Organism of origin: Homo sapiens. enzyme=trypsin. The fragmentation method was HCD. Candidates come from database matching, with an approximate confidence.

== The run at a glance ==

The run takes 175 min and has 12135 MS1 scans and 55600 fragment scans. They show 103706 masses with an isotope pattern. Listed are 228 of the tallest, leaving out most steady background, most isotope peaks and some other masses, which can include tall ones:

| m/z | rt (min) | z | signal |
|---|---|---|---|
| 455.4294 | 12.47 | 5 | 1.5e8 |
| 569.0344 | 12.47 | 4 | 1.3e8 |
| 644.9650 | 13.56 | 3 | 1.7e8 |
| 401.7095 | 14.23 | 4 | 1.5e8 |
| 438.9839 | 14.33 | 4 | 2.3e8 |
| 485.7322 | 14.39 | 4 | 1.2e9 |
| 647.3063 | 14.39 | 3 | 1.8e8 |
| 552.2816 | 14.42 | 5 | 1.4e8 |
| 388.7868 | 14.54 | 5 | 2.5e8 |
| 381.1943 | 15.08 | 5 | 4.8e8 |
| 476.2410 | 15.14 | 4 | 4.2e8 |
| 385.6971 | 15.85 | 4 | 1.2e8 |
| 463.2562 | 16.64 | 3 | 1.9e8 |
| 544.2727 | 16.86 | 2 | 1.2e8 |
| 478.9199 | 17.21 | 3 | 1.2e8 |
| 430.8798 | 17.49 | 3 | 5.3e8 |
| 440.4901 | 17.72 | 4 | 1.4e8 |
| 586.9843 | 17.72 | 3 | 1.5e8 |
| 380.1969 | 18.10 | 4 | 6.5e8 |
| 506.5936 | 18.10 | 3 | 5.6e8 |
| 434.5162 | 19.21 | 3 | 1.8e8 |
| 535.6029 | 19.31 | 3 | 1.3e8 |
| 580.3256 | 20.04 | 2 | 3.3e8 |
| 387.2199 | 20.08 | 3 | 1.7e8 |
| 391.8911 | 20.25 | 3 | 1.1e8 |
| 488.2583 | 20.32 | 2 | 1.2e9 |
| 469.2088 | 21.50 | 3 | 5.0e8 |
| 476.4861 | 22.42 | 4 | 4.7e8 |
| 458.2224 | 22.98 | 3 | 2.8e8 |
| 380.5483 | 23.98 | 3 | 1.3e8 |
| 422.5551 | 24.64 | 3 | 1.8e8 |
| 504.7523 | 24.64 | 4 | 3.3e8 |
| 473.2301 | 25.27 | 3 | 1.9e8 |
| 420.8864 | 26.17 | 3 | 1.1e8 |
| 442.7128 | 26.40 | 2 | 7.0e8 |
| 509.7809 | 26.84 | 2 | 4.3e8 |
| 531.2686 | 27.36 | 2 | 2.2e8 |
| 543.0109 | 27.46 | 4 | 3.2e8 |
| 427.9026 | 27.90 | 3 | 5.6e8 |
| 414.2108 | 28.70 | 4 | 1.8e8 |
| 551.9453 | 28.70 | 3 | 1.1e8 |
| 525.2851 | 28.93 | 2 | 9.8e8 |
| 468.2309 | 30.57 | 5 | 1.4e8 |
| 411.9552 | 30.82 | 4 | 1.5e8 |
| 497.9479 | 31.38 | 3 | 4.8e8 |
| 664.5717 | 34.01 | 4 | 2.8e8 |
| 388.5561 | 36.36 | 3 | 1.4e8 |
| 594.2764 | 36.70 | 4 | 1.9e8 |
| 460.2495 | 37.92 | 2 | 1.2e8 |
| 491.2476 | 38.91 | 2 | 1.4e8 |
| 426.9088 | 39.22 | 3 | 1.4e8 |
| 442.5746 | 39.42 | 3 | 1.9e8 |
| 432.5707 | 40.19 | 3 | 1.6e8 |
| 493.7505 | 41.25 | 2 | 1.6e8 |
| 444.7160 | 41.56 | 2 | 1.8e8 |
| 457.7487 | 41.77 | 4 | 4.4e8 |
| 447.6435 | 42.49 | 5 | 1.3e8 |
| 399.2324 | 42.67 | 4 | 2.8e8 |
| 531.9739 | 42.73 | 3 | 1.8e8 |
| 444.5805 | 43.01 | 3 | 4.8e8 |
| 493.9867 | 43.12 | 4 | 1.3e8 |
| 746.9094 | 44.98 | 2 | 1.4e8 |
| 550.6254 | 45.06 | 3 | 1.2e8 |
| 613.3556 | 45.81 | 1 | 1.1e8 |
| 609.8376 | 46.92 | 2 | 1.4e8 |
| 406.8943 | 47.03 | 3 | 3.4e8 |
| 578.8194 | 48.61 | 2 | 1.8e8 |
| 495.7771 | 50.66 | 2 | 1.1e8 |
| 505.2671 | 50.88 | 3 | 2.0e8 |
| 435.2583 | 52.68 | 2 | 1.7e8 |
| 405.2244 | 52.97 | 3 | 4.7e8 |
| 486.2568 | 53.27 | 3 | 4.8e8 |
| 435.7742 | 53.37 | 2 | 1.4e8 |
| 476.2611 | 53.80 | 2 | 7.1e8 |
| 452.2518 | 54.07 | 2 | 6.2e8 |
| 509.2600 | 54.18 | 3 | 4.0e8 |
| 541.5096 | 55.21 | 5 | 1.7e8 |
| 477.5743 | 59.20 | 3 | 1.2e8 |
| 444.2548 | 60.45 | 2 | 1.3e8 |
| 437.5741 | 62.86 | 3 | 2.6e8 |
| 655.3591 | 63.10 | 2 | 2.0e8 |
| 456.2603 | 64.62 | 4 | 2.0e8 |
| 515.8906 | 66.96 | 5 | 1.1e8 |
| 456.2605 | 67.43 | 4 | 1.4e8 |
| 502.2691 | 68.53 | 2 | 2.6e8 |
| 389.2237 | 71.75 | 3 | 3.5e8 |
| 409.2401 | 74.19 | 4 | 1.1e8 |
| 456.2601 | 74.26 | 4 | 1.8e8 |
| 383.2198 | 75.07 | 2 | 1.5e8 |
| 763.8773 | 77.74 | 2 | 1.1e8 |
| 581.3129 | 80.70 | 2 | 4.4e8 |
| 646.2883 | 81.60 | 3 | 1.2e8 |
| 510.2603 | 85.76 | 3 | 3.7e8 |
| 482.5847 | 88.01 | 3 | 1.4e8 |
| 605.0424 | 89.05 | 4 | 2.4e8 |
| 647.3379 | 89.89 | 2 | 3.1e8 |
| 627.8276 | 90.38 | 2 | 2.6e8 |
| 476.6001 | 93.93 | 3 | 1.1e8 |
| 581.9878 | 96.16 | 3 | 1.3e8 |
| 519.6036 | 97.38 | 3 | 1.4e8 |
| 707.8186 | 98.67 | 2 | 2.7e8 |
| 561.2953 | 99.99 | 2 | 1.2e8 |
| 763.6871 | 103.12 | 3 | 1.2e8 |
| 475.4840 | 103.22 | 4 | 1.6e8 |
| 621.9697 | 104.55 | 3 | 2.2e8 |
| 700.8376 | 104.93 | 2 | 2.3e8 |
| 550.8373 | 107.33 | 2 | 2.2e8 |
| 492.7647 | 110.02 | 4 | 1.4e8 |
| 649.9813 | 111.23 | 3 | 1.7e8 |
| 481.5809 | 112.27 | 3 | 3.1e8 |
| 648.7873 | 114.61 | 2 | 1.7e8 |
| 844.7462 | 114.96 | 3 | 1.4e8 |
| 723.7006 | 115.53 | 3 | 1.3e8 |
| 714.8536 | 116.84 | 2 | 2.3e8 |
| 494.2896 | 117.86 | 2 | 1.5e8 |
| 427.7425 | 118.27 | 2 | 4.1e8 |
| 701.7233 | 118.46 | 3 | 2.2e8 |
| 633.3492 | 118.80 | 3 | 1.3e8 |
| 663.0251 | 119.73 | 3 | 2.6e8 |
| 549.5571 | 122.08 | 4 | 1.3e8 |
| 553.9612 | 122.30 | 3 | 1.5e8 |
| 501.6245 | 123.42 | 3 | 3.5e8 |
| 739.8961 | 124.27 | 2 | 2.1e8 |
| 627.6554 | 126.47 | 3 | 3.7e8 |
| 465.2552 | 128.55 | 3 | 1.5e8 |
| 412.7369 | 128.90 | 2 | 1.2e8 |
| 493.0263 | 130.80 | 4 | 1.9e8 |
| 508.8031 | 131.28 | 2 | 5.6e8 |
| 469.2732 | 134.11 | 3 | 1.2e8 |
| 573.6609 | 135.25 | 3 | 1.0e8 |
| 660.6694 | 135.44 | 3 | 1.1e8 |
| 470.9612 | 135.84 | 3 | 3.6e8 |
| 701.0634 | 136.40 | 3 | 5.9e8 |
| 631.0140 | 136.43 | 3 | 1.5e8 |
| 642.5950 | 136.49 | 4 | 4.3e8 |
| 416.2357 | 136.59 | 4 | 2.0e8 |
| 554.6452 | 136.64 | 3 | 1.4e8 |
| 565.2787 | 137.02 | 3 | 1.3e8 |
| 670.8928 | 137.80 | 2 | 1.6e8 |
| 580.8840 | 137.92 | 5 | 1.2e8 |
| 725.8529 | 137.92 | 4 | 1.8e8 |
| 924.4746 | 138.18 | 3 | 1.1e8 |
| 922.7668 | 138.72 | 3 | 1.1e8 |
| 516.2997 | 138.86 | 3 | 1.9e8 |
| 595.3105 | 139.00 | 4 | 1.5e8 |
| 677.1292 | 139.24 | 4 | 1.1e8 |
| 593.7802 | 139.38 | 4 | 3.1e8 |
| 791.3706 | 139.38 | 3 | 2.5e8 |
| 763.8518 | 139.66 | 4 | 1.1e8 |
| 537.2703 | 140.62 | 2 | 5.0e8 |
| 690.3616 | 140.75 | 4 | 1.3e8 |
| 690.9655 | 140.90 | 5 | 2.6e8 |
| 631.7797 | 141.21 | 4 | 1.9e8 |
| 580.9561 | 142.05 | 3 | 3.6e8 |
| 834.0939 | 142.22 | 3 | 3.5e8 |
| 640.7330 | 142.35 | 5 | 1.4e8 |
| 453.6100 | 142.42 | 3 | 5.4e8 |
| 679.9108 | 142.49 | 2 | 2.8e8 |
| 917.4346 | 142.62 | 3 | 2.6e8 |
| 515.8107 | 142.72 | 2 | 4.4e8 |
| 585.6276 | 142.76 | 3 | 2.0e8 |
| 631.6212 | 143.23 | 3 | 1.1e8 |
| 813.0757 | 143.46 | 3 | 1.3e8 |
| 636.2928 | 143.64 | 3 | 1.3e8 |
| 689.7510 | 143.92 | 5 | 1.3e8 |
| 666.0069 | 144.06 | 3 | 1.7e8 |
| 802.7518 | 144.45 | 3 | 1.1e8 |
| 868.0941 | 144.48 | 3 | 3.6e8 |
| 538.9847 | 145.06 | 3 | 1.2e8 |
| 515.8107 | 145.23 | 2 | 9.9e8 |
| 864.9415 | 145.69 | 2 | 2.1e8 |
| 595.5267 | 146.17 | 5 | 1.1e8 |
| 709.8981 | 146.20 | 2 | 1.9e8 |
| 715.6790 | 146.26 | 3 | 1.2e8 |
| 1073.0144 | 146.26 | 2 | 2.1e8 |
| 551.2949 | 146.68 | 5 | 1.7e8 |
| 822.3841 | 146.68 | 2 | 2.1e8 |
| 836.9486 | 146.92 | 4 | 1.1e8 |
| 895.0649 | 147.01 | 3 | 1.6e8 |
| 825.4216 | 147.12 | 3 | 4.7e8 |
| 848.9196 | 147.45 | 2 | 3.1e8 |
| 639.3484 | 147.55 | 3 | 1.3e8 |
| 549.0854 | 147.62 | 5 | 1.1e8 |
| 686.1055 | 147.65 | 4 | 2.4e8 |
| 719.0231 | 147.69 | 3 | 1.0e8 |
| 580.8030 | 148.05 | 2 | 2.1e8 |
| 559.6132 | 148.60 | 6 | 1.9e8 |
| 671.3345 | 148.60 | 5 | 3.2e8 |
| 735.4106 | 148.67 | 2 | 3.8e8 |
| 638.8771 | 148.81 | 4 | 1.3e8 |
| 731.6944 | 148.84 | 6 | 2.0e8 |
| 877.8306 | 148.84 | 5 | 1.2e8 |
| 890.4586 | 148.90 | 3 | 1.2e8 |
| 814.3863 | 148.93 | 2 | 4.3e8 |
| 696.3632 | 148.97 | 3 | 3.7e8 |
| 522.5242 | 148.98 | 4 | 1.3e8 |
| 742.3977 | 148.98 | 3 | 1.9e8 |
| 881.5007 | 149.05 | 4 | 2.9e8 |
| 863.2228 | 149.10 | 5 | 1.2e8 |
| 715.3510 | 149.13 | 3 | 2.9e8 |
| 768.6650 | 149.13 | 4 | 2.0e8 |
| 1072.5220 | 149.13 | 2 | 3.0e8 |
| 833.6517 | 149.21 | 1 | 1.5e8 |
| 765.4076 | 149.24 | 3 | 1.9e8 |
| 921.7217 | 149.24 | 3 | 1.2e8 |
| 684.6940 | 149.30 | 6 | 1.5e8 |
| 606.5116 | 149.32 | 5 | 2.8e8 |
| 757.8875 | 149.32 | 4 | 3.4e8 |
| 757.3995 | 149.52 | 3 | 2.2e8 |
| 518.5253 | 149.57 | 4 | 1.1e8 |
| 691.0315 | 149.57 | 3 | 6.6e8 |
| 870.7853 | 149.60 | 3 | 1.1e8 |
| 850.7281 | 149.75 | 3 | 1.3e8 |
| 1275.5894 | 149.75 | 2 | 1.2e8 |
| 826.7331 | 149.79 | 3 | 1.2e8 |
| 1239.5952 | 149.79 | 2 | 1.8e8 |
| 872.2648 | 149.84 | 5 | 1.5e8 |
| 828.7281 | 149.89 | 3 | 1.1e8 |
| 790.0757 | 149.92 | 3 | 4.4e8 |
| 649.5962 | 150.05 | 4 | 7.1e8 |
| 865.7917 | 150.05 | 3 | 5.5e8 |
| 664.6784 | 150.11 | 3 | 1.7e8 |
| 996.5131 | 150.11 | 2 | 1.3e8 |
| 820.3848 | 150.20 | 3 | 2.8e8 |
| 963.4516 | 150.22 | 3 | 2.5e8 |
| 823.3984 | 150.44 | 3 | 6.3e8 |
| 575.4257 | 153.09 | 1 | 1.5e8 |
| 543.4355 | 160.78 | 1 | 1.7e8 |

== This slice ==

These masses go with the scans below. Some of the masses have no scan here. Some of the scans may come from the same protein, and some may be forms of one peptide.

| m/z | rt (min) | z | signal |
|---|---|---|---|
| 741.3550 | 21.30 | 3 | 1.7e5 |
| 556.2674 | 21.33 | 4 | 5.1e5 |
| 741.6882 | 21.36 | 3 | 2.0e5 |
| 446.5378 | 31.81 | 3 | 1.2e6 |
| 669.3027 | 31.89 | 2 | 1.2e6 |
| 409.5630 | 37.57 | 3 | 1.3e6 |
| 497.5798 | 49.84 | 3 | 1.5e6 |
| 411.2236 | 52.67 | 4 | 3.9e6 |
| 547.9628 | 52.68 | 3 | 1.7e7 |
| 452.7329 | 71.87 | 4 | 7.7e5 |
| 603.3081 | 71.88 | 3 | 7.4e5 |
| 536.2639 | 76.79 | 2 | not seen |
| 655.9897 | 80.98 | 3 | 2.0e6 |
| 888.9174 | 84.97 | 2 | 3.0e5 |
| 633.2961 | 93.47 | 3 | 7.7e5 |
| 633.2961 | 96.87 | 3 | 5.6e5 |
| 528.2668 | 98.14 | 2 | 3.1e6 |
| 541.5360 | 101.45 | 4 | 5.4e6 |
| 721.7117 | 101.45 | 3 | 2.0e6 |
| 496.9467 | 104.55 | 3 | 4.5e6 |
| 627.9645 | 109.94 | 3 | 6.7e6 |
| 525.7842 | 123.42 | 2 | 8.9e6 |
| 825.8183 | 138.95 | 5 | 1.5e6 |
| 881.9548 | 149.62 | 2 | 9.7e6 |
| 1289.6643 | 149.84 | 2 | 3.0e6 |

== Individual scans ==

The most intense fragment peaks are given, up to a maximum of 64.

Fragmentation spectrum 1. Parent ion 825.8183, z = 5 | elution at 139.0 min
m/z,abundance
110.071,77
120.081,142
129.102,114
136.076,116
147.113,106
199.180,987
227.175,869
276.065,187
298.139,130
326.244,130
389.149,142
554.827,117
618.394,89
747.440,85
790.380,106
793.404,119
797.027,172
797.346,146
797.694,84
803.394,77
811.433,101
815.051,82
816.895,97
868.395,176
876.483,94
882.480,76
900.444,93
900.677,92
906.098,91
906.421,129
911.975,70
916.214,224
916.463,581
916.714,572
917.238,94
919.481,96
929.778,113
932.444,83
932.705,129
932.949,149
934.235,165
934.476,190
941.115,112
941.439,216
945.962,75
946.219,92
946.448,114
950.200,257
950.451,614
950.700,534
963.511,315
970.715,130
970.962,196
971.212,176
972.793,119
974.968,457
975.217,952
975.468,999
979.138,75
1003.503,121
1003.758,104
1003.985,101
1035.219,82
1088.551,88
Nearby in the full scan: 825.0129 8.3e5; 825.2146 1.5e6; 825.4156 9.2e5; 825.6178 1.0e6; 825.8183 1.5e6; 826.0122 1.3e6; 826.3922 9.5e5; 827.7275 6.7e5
Proposed peptide: LLVAENRLQAVEALC[+57.0215]SSQHTHMIESNDISEETIRTK with an M+2 precursor
Reliability: 85%
Other contenders: n/a
From: CAP-Gly domain-containing linker protein 2 (CLIP2, Q9UDT6)
Peak annotations:
Imm-H	110.071
y1-18	129.102
y1	147.113
a2	199.180
b2	227.175
b3	326.244
b10(2+)	554.827
y5	618.394
y6	747.440
y21(3+)	815.051
y22(3+)	868.395
y7	876.483
y23(3+)	906.098
b17-17(2+)	919.481
y24(3+)	929.778
y8	963.511
y25(3+)	972.793

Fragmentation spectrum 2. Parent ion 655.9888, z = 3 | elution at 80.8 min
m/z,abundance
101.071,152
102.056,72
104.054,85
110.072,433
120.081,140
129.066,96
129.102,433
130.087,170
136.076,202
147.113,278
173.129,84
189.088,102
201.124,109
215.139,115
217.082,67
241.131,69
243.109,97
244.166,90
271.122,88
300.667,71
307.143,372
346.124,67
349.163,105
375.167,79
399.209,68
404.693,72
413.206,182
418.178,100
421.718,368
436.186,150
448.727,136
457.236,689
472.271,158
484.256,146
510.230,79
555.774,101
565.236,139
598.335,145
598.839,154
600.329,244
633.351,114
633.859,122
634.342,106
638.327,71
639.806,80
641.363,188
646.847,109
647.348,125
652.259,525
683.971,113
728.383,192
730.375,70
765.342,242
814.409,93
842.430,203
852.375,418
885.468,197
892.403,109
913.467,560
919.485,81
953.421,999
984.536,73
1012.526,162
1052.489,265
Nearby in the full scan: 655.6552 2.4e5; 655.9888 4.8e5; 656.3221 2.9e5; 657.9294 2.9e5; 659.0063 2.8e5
Proposed peptide: MRLAQQNAVTSLSEEC[+57.0215]K with an M+1 precursor
Reliability: 99%
Other contenders: n/a
From: Protein-tyrosine kinase 2-beta (PTK2B, Q14289)
Peak annotations:
Imm-Q	101.071
Imm-E	102.056
Imm-M	104.054
y1-18	129.102
y1-17	130.087
y1	147.113
internal VT-28	173.129
internal TS	189.088
internal VT	201.124
internal SE	217.082
internal QN	243.109
b2-17	271.122
b5(2+)	300.667
y2	307.143
internal SEE	346.124
b7-17(2+)	413.206
y3-18	418.178
b7(2+)	421.718
y3	436.186
b8-17(2+)	448.727
b8(2+)	457.236
b4	472.271
b5	600.329
y5	652.259
b6	728.383
y6	765.342
b7	842.430
y7	852.375
a8	885.468
b8	913.467
y8	953.421
a9	984.536
b9	1012.526
y9	1052.489

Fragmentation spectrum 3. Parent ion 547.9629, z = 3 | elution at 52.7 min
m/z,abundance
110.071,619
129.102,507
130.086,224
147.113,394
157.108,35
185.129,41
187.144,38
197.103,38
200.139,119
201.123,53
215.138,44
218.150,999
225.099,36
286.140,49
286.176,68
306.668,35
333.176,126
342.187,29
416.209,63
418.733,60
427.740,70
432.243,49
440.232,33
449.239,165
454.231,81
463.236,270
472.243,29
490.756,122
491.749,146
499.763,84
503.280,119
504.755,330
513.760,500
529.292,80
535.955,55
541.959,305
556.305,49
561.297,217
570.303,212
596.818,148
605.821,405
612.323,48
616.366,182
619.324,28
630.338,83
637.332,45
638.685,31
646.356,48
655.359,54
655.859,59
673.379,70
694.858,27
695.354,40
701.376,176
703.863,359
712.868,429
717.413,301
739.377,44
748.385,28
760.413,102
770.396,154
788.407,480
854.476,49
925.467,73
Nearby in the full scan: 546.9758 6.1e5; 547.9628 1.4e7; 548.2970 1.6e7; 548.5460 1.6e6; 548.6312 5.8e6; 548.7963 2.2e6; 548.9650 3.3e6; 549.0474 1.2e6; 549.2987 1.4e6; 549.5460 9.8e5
Proposed peptide: RQMLTASHTLAVDAK
Reliability: 99%
Other contenders: n/a
From: Protein-tyrosine kinase 2-beta (PTK2B, Q14289)
Peak annotations:
Imm-H	110.071
y1-18	129.102
y1-17	130.086
y1	147.113
internal LA	185.129
internal LT-28	187.144
internal SH-28	197.103
y2-18	200.139
y2-17	201.123
internal LT	215.138
y2	218.150
internal SH	225.099
internal AVD	286.140
internal LTA	286.176
b5-18(2+)	306.668
y3	333.176
b6-18(2+)	342.187
b3	416.209
y8-18(2+)	418.733
y8(2+)	427.740
y4	432.243
b8-18(2+)	454.231
b8(2+)	463.236
y5	503.280
b9-18(2+)	504.755
b9(2+)	513.760
b4	529.292
p-18(3+)	541.959
b10-18(2+)	561.297
b10(2+)	570.303
b11-18(2+)	596.818
b11(2+)	605.821
b5-18	612.323
y6	616.366
b5	630.338
b12-18(2+)	646.356
b12(2+)	655.359
b12(2+) 13C	655.859
a6	673.379
b6	701.376
b13-18(2+)	703.863
b13(2+)	712.868
y7	717.413
b14-18(2+)	739.377
b14(2+)	748.385
a7	760.413
b7-18	770.396
b7	788.407
y8	854.476
b8	925.467

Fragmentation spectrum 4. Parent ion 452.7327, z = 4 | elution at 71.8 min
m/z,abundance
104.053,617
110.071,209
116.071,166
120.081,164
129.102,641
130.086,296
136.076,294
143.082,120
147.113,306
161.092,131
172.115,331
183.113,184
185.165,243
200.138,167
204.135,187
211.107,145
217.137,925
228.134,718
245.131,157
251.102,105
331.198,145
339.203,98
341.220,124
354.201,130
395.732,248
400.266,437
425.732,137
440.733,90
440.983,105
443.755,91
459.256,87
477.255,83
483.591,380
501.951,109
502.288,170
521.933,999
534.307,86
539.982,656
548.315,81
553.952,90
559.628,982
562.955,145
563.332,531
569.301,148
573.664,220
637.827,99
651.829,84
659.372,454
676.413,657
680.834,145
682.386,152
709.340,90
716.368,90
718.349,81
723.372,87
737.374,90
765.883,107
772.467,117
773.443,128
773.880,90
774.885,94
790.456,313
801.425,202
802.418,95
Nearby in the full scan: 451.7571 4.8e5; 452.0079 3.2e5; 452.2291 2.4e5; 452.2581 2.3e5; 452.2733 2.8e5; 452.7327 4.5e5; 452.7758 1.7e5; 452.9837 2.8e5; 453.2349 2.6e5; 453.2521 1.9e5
Proposed peptide: MLDYERLQRAEAQGK
Reliability: 90%
Other contenders: n/a
From: CAP-Gly domain-containing linker protein 2 (CLIP2, Q9UDT6)
Peak annotations:
Imm-M	104.053
y1-18	129.102
y1-17	130.086
Imm-Y	136.076
y1	147.113
y2	204.135
a2	217.137
b2	245.131
y12(3+)	483.591
y13(3+)	521.933
y14(3+)	559.628
y12-17(2+)	716.368
y13-17(2+)	773.880

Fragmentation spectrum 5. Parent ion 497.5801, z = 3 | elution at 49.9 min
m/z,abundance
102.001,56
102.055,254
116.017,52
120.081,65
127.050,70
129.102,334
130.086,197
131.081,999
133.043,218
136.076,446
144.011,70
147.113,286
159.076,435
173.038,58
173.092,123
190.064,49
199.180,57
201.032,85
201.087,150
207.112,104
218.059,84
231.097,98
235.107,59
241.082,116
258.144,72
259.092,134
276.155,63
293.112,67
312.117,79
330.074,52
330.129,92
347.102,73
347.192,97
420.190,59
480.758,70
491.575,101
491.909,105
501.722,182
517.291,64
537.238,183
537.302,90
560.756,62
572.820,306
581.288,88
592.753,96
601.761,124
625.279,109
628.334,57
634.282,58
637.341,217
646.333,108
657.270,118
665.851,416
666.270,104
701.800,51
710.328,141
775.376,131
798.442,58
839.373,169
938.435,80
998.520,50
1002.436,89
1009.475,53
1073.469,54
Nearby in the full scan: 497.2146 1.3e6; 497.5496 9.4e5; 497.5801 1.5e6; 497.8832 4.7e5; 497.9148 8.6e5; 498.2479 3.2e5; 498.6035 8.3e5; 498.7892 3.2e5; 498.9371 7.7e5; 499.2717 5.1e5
Proposed peptide: C[+57.0215]GEAIRSLQEAEK
Reliability: 99%
Other contenders: n/a
From: BRO1 domain-containing protein BROX (BROX, Q5VW32)
Peak annotations:
Imm-E	102.055
y1-18	129.102
y1-17	130.086
a1	133.043
y1	147.113
a2	190.064
b2	218.059
y2-18	258.144
y2	276.155
internal EAE-18	312.117
internal EAE	330.129
b3	347.102
y3	347.192
y8(2+)	480.758
p-18(3+)	491.575
p-17(3+)	491.909
y9(2+)	537.302
y10(2+)	572.820
y11-18(2+)	628.334
y11(2+)	637.341
y12(2+)	665.851
Another precursor seems to contribute: SAEEAYEEMM[+15.9949]RK (3+), giving b2 159.076, y4 581.288, y5 710.328, y6 839.373, y7 1002.436, y8 1073.469

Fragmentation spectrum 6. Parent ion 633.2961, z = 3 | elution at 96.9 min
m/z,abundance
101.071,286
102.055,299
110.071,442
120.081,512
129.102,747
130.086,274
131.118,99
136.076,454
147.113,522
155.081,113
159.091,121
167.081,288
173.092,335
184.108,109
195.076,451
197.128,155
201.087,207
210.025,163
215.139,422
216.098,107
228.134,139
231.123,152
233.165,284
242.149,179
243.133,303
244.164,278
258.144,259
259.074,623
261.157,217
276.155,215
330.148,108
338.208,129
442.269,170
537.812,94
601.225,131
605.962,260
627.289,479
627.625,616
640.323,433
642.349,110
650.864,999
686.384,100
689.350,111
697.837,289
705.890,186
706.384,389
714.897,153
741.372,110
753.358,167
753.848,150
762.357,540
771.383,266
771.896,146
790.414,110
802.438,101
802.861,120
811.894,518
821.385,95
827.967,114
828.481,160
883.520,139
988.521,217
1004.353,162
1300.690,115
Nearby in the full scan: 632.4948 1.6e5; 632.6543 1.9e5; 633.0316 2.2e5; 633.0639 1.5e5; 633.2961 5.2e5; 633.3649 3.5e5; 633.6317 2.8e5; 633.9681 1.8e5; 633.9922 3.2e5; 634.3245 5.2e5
Proposed peptide: QM[+15.9949]VEDYQWLRQEEK
Reliability: 99%
Other contenders: n/a
From: Protein-tyrosine kinase 2-beta (PTK2B, Q14289)
Peak annotations:
a1	101.071
Imm-E	102.055
y1-18	129.102
y1-17	130.086
Imm-Y	136.076
y1	147.113
Imm-W	159.091
y2-18	258.144
b2-17	259.074
y2	276.155
b5-18	601.225
p-18(3+)	627.289
p-17(3+)	627.625
y9(2+)	640.323
y5	689.350
y10(2+)	697.837
y11-18(2+)	753.358
y11-17(2+)	753.848
y11(2+)	762.357
y6	802.438
b12-18(2+)	802.861
y12(2+)	811.894
y7	988.521

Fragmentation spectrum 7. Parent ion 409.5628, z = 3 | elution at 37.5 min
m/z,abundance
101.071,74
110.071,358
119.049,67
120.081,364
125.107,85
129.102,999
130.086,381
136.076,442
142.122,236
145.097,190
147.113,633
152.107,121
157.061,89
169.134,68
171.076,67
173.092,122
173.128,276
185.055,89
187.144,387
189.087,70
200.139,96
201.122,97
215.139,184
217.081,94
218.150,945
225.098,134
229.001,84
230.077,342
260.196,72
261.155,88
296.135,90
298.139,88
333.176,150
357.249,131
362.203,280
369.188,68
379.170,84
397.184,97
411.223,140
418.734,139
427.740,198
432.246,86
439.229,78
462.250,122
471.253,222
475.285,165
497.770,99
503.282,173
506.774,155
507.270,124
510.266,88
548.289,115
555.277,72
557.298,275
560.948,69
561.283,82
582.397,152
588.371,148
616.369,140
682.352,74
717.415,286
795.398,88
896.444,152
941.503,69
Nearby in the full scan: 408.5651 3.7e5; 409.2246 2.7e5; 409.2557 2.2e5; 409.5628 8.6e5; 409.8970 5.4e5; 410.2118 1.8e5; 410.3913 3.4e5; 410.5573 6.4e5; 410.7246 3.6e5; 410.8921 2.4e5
Against scan 3, the neutral mass is about 415.20 Da lighter. Recurring here: that scan's y1, y2, y3, y4, y5, y6, y7 and y8(2+). Shifted by that mass: that scan's b5 to 215.139 (b2 here), b8 to 510.266 (b5 here).
Proposed peptide: LTASHTLAVDAK
Reliability: 99%
Other contenders: n/a
From: Protein-tyrosine kinase 2-beta (PTK2B, Q14289)
Peak annotations:
Imm-H	110.071
y1-18	129.102
y1-17	130.086
internal TA-28	145.097
y1	147.113
internal TA	173.092
a2	187.144
y2-18	200.139
y2-17	201.122
b2	215.139
y2	218.150
internal SH	225.098
internal ASH	296.135
y3	333.176
internal TASH	397.184
y8-18(2+)	418.734
y8(2+)	427.740
y4	432.246
internal SHTL	439.229
y9-18(2+)	462.250
y9(2+)	471.253
y10-18(2+)	497.770
y5	503.282
y10(2+)	506.774
b5	510.266
y11-18(2+)	548.289
y11(2+)	557.298
y6	616.369
y7	717.415
y9	941.503

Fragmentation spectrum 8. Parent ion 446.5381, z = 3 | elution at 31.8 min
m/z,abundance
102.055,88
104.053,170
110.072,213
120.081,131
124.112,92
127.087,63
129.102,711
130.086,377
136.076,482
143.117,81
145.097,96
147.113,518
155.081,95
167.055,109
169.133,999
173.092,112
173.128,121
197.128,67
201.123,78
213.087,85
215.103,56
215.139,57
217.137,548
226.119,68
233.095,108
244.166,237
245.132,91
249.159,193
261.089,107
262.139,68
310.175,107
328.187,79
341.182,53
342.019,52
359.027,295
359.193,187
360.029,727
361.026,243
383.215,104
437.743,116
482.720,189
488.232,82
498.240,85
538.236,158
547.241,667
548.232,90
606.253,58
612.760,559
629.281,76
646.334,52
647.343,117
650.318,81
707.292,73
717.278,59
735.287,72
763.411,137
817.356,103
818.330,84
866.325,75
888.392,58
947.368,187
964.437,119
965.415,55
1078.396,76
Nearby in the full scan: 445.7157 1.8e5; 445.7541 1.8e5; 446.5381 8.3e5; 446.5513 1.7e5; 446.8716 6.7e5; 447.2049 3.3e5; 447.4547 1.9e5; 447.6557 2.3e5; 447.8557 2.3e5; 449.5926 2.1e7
Proposed peptide: LMEAMRSC[+57.0215]PDK
Reliability: 99%
Other contenders: n/a
From: CAP-Gly domain-containing linker protein 2 (CLIP2, Q9UDT6)
Peak annotations:
Imm-E	102.055
Imm-M	104.053
y1-18	129.102
y1-17	130.086
y1	147.113
a2	217.137
b2	245.132
y2	262.139
y3-18	341.182
y3	359.193
y8(2+)	482.720
y9-18(2+)	538.236
y9(2+)	547.241
y5	606.253
y10(2+)	612.760
y8	964.437

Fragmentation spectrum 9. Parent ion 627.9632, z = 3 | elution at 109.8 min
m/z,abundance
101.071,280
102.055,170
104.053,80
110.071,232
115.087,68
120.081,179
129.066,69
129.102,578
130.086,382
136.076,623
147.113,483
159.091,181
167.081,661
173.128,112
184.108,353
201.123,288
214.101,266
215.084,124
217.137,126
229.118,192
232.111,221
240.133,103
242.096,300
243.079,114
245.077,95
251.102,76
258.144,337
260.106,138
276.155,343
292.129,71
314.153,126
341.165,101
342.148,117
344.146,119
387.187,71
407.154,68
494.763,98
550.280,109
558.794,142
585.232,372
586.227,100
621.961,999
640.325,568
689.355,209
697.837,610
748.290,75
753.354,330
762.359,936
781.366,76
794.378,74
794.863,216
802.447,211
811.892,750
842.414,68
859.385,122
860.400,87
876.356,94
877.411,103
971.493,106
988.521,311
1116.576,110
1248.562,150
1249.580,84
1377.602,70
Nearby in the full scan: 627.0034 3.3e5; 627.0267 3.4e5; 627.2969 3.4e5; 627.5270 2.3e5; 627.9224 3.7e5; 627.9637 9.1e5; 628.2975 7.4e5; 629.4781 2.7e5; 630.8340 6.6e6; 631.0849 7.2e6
Relative to scan 6, the neutral mass is about 16.00 Da lighter. Recurring here: that scan's y2, y5, y6, y7, y9(2+), y10(2+), y11(2+) and y12(2+).
Proposed peptide: QMVEDYQWLRQEEK
Reliability: 99%
Other contenders: n/a
From: Protein-tyrosine kinase 2-beta (PTK2B, Q14289)
Peak annotations:
a1	101.071
Imm-E	102.055
Imm-M	104.053
y1-18	129.102
y1-17	130.086
Imm-Y	136.076
y1	147.113
Imm-W	159.091
internal VE-28	201.123
internal VE	229.118
a2	232.111
b2-18	242.096
b2-17	243.079
internal ED	245.077
y2-18	258.144
b2	260.106
y2	276.155
internal YQ	292.129
b3-18	341.165
b3-17	342.148
internal VED	344.146
y3-18	387.187
internal DYQ	407.154
y7(2+)	494.763
y8-17(2+)	550.280
y8(2+)	558.794
b5-18	585.232
p-18(3+)	621.961
y9(2+)	640.325
y5	689.355
y10(2+)	697.837
b6-18	748.290
y11-18(2+)	753.354
y11(2+)	762.359
b12-18(2+)	794.863
y6	802.447
y12(2+)	811.892
b13-18(2+)	859.385
b7-18	876.356
y13(2+)	877.411
y7-17	971.493
y7	988.521
y8	1116.576

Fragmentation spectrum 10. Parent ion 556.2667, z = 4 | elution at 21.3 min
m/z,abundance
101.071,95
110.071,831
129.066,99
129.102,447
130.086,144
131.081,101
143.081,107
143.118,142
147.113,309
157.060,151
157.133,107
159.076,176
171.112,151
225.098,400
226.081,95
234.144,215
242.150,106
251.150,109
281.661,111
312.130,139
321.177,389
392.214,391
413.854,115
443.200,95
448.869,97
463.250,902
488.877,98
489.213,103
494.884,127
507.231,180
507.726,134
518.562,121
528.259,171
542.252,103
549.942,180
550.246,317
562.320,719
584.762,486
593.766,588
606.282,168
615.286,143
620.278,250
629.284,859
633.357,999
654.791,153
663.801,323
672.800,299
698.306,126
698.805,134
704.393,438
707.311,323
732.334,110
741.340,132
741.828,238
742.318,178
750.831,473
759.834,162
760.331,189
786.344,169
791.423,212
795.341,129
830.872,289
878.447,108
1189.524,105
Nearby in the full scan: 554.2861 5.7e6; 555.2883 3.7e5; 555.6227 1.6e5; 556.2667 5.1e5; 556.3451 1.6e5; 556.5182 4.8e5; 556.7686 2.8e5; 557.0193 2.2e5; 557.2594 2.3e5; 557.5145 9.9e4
Proposed peptide: HSSPMGRTSTGSASSSAAVAASSK
Reliability: 99%
Other contenders: n/a
From: CAP-Gly domain-containing linker protein 2 (CLIP2, Q9UDT6)
Peak annotations:
Imm-H	110.071
y1-18	129.102
y1-17	130.086
internal TG-28	131.081
internal AA	143.081
internal AV-28	143.118
y1	147.113
internal TG	159.076
internal AV	171.112
b2	225.098
y2	234.144
internal AAV	242.150
y6(2+)	281.661
b3	312.130
y3	321.177
y4	392.214
b14(3+)	448.869
y5	463.250
b11(2+)	550.246
y6	562.320
b12-18(2+)	584.762
b12(2+)	593.766
b13-18(2+)	620.278
b13(2+)	629.284
y7	633.357
b14-18(2+)	663.801
b14(2+)	672.800
y8	704.393
b15-18(2+)	707.311
b16-18(2+)	750.831
b16(2+)	759.834
b16(2+) 13C	760.331
b17-18(2+)	786.344
y9	791.423
b17(2+)	795.341
b18(2+)	830.872
y10	878.447

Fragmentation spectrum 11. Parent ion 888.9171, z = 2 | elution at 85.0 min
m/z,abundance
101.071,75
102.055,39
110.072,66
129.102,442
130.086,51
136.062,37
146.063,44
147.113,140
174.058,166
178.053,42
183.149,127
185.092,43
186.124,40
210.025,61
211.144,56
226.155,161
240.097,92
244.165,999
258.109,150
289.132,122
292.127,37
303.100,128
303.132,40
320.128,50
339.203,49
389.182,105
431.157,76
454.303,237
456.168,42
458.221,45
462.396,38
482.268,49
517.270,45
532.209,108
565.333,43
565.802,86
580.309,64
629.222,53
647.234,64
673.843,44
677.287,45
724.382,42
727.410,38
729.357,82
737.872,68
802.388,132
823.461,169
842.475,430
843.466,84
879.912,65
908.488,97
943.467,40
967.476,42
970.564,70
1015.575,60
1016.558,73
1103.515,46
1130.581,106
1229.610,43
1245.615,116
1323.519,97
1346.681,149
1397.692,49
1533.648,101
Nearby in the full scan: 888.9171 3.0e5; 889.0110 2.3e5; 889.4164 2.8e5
Proposed peptide: [+42.0106]-MEQTDC[+57.0215]KPYQPLPK
Reliability: 99%
Other contenders: n/a
From: Teneurin-1 (TENM1, Q9UKZ4)
Peak annotations:
Imm-Q	101.071
Imm-E	102.055
y1-18	129.102
y1-17	130.086
a1	146.063
y1	147.113
b1	174.058
internal PL-28	183.149
internal PL	211.144
y2-18	226.155
internal EQ-18	240.097
y2	244.165
internal EQ	258.109
internal C[+57.0215]K	289.132
internal YQ	292.127
b2	303.100
internal QPL	339.203
internal PYQ	389.182
b3	431.157
y4	454.303
b4	532.209
y5-17	565.333
y9(2+)	565.802
b5-18	629.222
b5	647.234
y11(2+)	673.843
y12-17(2+)	729.357
y12(2+)	737.872
y13(2+)	802.388
y7	842.475
p-18(2+)	879.912
y8	970.564
y9	1130.581
y10	1245.615
b10	1323.519
y11	1346.681
b12	1533.648

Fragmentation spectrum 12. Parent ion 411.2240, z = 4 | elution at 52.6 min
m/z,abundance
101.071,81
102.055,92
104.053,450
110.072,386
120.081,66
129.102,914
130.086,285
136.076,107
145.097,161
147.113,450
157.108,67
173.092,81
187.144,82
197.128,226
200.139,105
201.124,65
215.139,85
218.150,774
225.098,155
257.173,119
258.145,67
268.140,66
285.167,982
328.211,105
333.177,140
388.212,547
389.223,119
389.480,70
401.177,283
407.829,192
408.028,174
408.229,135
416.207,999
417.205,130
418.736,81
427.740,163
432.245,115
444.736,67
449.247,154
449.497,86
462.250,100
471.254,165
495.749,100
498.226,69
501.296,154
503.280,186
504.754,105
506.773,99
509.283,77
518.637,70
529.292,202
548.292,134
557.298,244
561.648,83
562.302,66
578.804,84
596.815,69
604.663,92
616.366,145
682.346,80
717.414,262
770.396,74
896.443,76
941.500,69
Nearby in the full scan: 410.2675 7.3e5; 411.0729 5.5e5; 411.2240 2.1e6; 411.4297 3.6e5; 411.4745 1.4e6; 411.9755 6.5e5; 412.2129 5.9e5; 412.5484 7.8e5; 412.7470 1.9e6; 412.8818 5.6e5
The same neutral mass as scan 3, at another charge and at about the same time. Recurring here: that scan's y1, y2, y3, y4, y5, y6, y7 and y8(2+).
Proposed peptide: RQMLTASHTLAVDAK
Reliability: 99%
Other contenders: n/a
From: Protein-tyrosine kinase 2-beta (PTK2B, Q14289)
Peak annotations:
Imm-Q	101.071
Imm-M	104.053
Imm-H	110.072
y1-18	129.102
y1-17	130.086
internal TA-28	145.097
y1	147.113
internal TA	173.092
internal LT-28	187.144
internal LT-18	197.128
y2-18	200.139
y2-17	201.124
internal LT	215.139
y2	218.150
internal SH	225.098
a2	257.173
b2-17	268.140
b2	285.167
y3	333.177
a3	388.212
b3	416.207
y8-18(2+)	418.736
y8(2+)	427.740
y4	432.245
y9-18(2+)	462.250
y9(2+)	471.254
a4	501.296
y5	503.280
b9-18(2+)	504.754
y10(2+)	506.773
b4	529.292
y11-18(2+)	548.292
y11(2+)	557.298
b11-18(2+)	596.815
y6	616.366
y7	717.414
b7-18	770.396
y9	941.500

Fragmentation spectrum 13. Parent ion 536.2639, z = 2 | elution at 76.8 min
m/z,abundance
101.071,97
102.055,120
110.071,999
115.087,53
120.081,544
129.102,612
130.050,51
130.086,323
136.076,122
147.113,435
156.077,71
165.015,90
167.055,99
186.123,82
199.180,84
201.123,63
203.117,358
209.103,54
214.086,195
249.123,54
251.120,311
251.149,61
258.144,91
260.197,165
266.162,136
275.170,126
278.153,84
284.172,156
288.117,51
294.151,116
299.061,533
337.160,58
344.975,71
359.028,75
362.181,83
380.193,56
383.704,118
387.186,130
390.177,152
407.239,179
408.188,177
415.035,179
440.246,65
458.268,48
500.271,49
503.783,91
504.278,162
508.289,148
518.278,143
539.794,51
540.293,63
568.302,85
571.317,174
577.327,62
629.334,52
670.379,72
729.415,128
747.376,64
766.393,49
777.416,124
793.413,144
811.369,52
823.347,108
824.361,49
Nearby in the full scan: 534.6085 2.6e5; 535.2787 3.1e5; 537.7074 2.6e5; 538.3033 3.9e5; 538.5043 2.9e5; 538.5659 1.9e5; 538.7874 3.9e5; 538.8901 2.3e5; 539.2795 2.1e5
Proposed peptide: FMSEAVIM[+15.9949]K
Reliability: 98%
Other contenders: n/a
From: Protein-tyrosine kinase 2-beta (PTK2B, Q14289)
Peak annotations:
Imm-E	102.055
Imm-F	120.081
y1-18	129.102
y1-17	130.086
y1	147.113
a2	251.120
internal SEA	288.117
y2	294.151
internal SEAV	387.186
y3	407.239
y5	577.327
y7-64	729.415
y7	793.413

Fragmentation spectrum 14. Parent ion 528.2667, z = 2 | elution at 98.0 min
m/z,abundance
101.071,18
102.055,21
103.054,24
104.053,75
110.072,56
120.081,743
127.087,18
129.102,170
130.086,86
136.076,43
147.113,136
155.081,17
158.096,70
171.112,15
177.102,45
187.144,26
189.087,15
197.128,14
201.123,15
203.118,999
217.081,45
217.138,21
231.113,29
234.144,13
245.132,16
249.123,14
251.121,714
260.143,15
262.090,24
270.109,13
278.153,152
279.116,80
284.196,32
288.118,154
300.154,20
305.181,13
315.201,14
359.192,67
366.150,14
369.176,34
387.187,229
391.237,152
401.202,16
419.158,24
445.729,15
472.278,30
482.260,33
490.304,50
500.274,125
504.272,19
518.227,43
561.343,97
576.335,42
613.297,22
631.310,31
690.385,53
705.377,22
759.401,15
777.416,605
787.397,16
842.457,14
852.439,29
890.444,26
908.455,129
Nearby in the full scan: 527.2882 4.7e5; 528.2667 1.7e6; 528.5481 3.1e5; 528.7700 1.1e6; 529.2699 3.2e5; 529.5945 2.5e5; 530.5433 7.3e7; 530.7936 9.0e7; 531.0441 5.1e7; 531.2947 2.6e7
Compared with scan 13, the neutral mass is about 15.99 Da lighter. Recurring here: scan 13's y1. Shifted by that mass: scan 13's y2 to 278.153, y3 to 391.237, y5 to 561.343, y7 to 777.416.
Proposed peptide: FMSEAVIMK
Reliability: 99%
Other contenders: n/a
From: Protein-tyrosine kinase 2-beta (PTK2B, Q14289)
Peak annotations:
Imm-E	102.055
Imm-M	104.053
Imm-F	120.081
y1-18	129.102
y1-17	130.086
y1	147.113
internal AV	171.112
internal SE-28	189.087
internal SE	217.081
internal IM-28	217.138
internal IM	245.132
a2	251.121
y2-18	260.143
internal SEA-18	270.109
y2	278.153
b2	279.116
internal AVI	284.196
internal SEA	288.118
internal EAV	300.154
b3	366.150
internal SEAV	387.187
y3	391.237
internal MSEA	419.158
y8-18(2+)	445.729
y4	490.304
y5	561.343
y6	690.385
y7-18	759.401
y7	777.416
y8-18	890.444
y8	908.455

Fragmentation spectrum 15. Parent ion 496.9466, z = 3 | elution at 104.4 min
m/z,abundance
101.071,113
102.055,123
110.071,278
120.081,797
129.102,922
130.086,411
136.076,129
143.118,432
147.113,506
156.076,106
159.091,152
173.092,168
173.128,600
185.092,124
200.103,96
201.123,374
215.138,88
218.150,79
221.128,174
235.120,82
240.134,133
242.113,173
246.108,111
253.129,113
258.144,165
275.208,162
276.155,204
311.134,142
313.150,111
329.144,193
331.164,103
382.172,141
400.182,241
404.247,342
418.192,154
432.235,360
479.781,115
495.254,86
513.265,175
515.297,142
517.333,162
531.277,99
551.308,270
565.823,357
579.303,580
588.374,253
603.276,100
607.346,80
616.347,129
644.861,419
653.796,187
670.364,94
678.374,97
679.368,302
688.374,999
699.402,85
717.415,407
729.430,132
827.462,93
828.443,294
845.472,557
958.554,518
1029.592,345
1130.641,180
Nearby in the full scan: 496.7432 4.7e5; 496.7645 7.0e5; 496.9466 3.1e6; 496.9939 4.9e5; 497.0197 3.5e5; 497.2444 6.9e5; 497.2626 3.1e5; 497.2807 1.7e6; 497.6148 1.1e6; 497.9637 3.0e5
Proposed peptide: ISGTTALQEALKEK
Reliability: 99%
Other contenders: n/a
From: CAP-Gly domain-containing linker protein 2 (CLIP2, Q9UDT6) (or a close relative)
Peak annotations:
Imm-Q	101.071
Imm-E	102.055
y1-18	129.102
y1-17	130.086
y1	147.113
internal TA	173.092
a2	173.128
b2	201.123
b3-18	240.134
internal SGT	246.108
b3	258.144
y2	276.155
internal QEA-18	311.134
internal QEA	329.144
y3	404.247
y8(2+)	479.781
b6-18	513.265
y9(2+)	515.297
y4	517.333
b6	531.277
y10(2+)	565.823
y5	588.374
b12(2+)	607.346
y11(2+)	616.347
y12(2+)	644.861
y13-18(2+)	679.368
y13(2+)	688.374
y6-18	699.402
y6	717.415
y7-18	827.462
y7-17	828.443
y7	845.472
y8	958.554
y9	1029.592
y10	1130.641

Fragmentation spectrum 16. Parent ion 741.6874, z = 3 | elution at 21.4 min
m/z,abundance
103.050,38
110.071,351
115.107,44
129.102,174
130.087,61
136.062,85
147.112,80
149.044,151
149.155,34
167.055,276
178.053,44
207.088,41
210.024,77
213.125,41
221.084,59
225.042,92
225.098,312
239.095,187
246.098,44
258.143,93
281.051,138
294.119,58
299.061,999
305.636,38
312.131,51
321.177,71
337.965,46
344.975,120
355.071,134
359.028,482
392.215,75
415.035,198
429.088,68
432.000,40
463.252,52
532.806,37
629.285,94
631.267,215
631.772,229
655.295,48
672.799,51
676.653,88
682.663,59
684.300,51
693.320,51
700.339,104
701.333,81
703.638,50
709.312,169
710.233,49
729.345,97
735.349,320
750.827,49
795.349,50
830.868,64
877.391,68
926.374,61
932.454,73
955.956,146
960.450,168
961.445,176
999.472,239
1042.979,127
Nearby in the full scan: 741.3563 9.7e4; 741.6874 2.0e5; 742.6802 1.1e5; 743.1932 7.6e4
Proposed peptide: HSSPMGRTSTGSASSSAAVAASSK with an M+1 precursor
Reliability: 99%
Other contenders: n/a
From: CAP-Gly domain-containing linker protein 2 (CLIP2, Q9UDT6)
Peak annotations:
Imm-H	110.071
y1-18	129.102
y1-17	130.087
y1	147.112
b2-18	207.088
b2	225.098
b3-18	294.119
b3	312.131
y3	321.177
y4	392.215
y5	463.252
b13(2+)	629.285
b14(2+)	672.799
y17(2+)	735.349
b16-18(2+)	750.827
b17(2+)	795.349
b18(2+)	830.868
y21(2+)	955.956
y22(2+)	999.472
y23(2+)	1042.979

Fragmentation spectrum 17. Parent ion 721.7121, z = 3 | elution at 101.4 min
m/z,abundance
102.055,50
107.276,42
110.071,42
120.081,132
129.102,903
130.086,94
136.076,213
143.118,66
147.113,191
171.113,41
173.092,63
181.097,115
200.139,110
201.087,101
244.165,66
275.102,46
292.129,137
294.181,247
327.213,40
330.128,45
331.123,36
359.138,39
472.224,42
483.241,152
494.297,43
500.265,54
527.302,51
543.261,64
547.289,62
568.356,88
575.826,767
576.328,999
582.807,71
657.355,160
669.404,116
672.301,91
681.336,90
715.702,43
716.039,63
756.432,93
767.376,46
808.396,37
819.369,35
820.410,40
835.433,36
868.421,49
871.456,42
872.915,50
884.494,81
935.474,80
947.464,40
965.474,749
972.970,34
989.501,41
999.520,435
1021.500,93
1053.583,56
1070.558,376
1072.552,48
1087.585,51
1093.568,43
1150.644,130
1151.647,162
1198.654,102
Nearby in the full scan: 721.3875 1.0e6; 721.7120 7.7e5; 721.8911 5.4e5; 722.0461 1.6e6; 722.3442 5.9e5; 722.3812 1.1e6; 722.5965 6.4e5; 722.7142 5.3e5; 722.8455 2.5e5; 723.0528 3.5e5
Proposed peptide: GIRQLTSQDAKPTC[+57.0215]LAEFK
Reliability: 99%
Other contenders: n/a
From: Protein-tyrosine kinase 2-beta (PTK2B, Q14289)
Peak annotations:
Imm-E	102.055
Imm-F	120.081
y1-18	129.102
y1-17	130.086
a2	143.118
y1	147.113
b2	171.113
internal AE-28	173.092
internal AK	200.139
internal AE	201.087
y2	294.181
b3	327.213
internal SQD	331.123
internal PTC[+57.0215]	359.138
internal PTC[+57.0215]L	472.224
y8(2+)	483.241
b9(2+)	500.265
internal PTC[+57.0215]LA	543.261
y9(2+)	547.289
b5	568.356
y10(2+)	582.807
b6	669.404
internal PTC[+57.0215]LAE	672.301
p-18(3+)	715.702
p-17(3+)	716.039
b7	756.432
y6	767.376
b15(2+)	835.433
y7	868.421
b8	884.494
b17(2+)	935.474
y8-18	947.464
y8	965.474
b9	999.520
b10	1070.558
y9	1093.568
b11	1198.654

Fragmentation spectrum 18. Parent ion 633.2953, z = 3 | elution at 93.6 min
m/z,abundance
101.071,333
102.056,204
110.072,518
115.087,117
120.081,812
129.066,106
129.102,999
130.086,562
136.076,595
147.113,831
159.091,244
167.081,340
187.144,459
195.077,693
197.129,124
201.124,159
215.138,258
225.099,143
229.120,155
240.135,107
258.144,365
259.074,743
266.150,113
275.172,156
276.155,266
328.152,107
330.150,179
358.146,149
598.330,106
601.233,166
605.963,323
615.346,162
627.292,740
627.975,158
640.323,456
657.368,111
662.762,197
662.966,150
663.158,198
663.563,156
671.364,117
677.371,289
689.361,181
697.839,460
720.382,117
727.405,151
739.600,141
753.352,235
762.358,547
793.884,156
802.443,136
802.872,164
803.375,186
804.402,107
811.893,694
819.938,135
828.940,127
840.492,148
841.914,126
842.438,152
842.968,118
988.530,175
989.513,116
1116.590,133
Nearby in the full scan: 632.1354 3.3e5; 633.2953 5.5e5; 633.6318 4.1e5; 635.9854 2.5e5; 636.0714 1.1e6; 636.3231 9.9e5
Same precursor as scan 6, but 3 min earlier. The peaks in common include scan 6's y2, y5, y6, y7, y9(2+), y10(2+), y11(2+) and y12(2+).
Proposed peptide: QM[+15.9949]VEDYQWLRQEEK
Reliability: 99%
Other contenders: n/a
From: Protein-tyrosine kinase 2-beta (PTK2B, Q14289)
Peak annotations:
a1	101.071
Imm-E	102.056
y1-18	129.102
y1-17	130.086
Imm-Y	136.076
y1	147.113
Imm-W	159.091
internal VE-28	201.124
internal VE	229.120
y2-18	258.144
b2-17	259.074
y2	276.155
b3-17	358.146
b5-18	601.233
p-18(3+)	627.292
y9(2+)	640.323
y5	689.361
y10(2+)	697.839
y11-18(2+)	753.352
y11(2+)	762.358
y6	802.443
b12-18(2+)	802.872
y12-17(2+)	803.375
y12(2+)	811.893
y7	988.530
y8	1116.590

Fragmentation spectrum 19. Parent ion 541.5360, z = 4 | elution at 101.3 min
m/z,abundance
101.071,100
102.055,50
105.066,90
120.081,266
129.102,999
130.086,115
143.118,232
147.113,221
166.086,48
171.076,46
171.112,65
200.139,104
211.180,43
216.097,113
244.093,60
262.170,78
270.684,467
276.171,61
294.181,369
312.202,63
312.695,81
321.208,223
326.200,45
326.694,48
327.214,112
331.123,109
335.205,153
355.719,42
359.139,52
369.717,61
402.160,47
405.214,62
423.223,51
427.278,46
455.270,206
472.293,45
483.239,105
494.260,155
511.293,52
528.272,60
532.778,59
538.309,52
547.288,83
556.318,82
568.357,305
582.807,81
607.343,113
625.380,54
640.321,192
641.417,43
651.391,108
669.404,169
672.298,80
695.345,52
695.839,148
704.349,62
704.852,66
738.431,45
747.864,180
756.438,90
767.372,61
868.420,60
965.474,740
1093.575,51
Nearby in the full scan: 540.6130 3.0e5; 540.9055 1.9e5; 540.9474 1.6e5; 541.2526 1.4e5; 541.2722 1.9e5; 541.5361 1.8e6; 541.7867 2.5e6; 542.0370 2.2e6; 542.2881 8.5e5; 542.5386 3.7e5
The same neutral mass as scan 17, in a different charge state and at about the same time. Shared peaks include that scan's y2, y6, y7, y8, y8(2+), y9, y9(2+) and y10(2+).
Proposed peptide: GIRQLTSQDAKPTC[+57.0215]LAEFK
Reliability: 99%
Other contenders: n/a
From: Protein-tyrosine kinase 2-beta (PTK2B, Q14289)
Peak annotations:
Imm-Q	101.071
Imm-E	102.055
Imm-F	120.081
y1-18	129.102
y1-17	130.086
a2	143.118
y1	147.113
b2	171.112
internal AK	200.139
internal SQ	216.097
internal QD	244.093
b5-17(2+)	276.171
y2	294.181
b6-18(2+)	326.200
b6-17(2+)	326.694
b3	327.214
internal SQD	331.123
b6(2+)	335.205
internal PTC[+57.0215]	359.139
b7-18(2+)	369.717
internal SQDA	402.160
y3-18	405.214
y3	423.223
a4	427.278
b4	455.270
y8(2+)	483.239
y4	494.260
y9(2+)	547.288
b5	568.357
y10(2+)	582.807
y5	607.343
y11(2+)	640.321
b6-18	651.391
b6	669.404
internal PTC[+57.0215]LAE	672.298
y12-18(2+)	695.345
y12-17(2+)	695.839
y12(2+)	704.349
y12(2+) 13C	704.852
b7-18	738.431
y13(2+)	747.864
b7	756.438
y6	767.372
y7	868.420
y8	965.474
y9	1093.575

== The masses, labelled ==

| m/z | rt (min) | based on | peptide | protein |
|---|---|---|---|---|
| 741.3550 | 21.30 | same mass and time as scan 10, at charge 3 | HSSPMGRTSTGSASSSAAVAASSK | CLIP2 |
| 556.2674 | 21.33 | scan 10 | HSSPMGRTSTGSASSSAAVAASSK | CLIP2 |
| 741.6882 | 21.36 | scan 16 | HSSPMGRTSTGSASSSAAVAASSK with an M+1 precursor | CLIP2 |
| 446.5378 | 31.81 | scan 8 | LMEAMRSC[+57.0215]PDK | CLIP2 |
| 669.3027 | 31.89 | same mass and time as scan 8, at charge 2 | LMEAMRSC[+57.0215]PDK | CLIP2 |
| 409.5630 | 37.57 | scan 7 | LTASHTLAVDAK | PTK2B |
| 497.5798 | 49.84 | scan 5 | C[+57.0215]GEAIRSLQEAEK | BROX |
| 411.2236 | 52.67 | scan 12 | RQMLTASHTLAVDAK | PTK2B |
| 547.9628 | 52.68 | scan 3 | RQMLTASHTLAVDAK | PTK2B |
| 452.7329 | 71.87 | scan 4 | MLDYERLQRAEAQGK | CLIP2 |
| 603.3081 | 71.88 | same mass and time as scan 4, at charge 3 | MLDYERLQRAEAQGK | CLIP2 |
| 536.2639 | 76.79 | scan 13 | FMSEAVIM[+15.9949]K | PTK2B |
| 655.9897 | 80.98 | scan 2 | MRLAQQNAVTSLSEEC[+57.0215]K with an M+1 precursor | PTK2B |
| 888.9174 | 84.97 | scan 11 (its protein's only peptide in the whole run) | [+42.0106]-MEQTDC[+57.0215]KPYQPLPK | TENM1 (rests on one peptide) |
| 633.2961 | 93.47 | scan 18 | QM[+15.9949]VEDYQWLRQEEK | PTK2B |
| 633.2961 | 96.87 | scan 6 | QM[+15.9949]VEDYQWLRQEEK | PTK2B |
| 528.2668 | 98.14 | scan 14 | FMSEAVIMK | PTK2B |
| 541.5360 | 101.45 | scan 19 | GIRQLTSQDAKPTC[+57.0215]LAEFK | PTK2B |
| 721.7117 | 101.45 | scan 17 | GIRQLTSQDAKPTC[+57.0215]LAEFK | PTK2B |
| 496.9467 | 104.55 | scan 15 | ISGTTALQEALKEK | CLIP2 (or a close relative) |
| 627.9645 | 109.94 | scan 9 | QMVEDYQWLRQEEK | PTK2B |
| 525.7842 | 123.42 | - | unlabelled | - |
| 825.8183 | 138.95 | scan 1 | LLVAENRLQAVEALC[+57.0215]SSQHTHMIESNDISEETIRTK with an M+2 precursor | CLIP2 |
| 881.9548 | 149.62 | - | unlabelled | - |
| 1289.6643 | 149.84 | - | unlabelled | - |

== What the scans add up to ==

- Scans 1, 4, 8, 10, 15 and 16: 5 peptides of CAP-Gly domain-containing linker protein 2 (CLIP2, Q9UDT6). These scans cover residues 16-39, 351-364, 763-777, 787-822 and 1010-1020 of its 1046 residues. 1 of the peptides could also come from a close relative.
- Scans 2, 3, 6, 7, 9, 12, 13, 14, 17, 18 and 19: 6 peptides of Protein-tyrosine kinase 2-beta (PTK2B, Q14289). These scans cover residues 285-303, 471-479, 814-827 and 957-988 of its 1009 residues.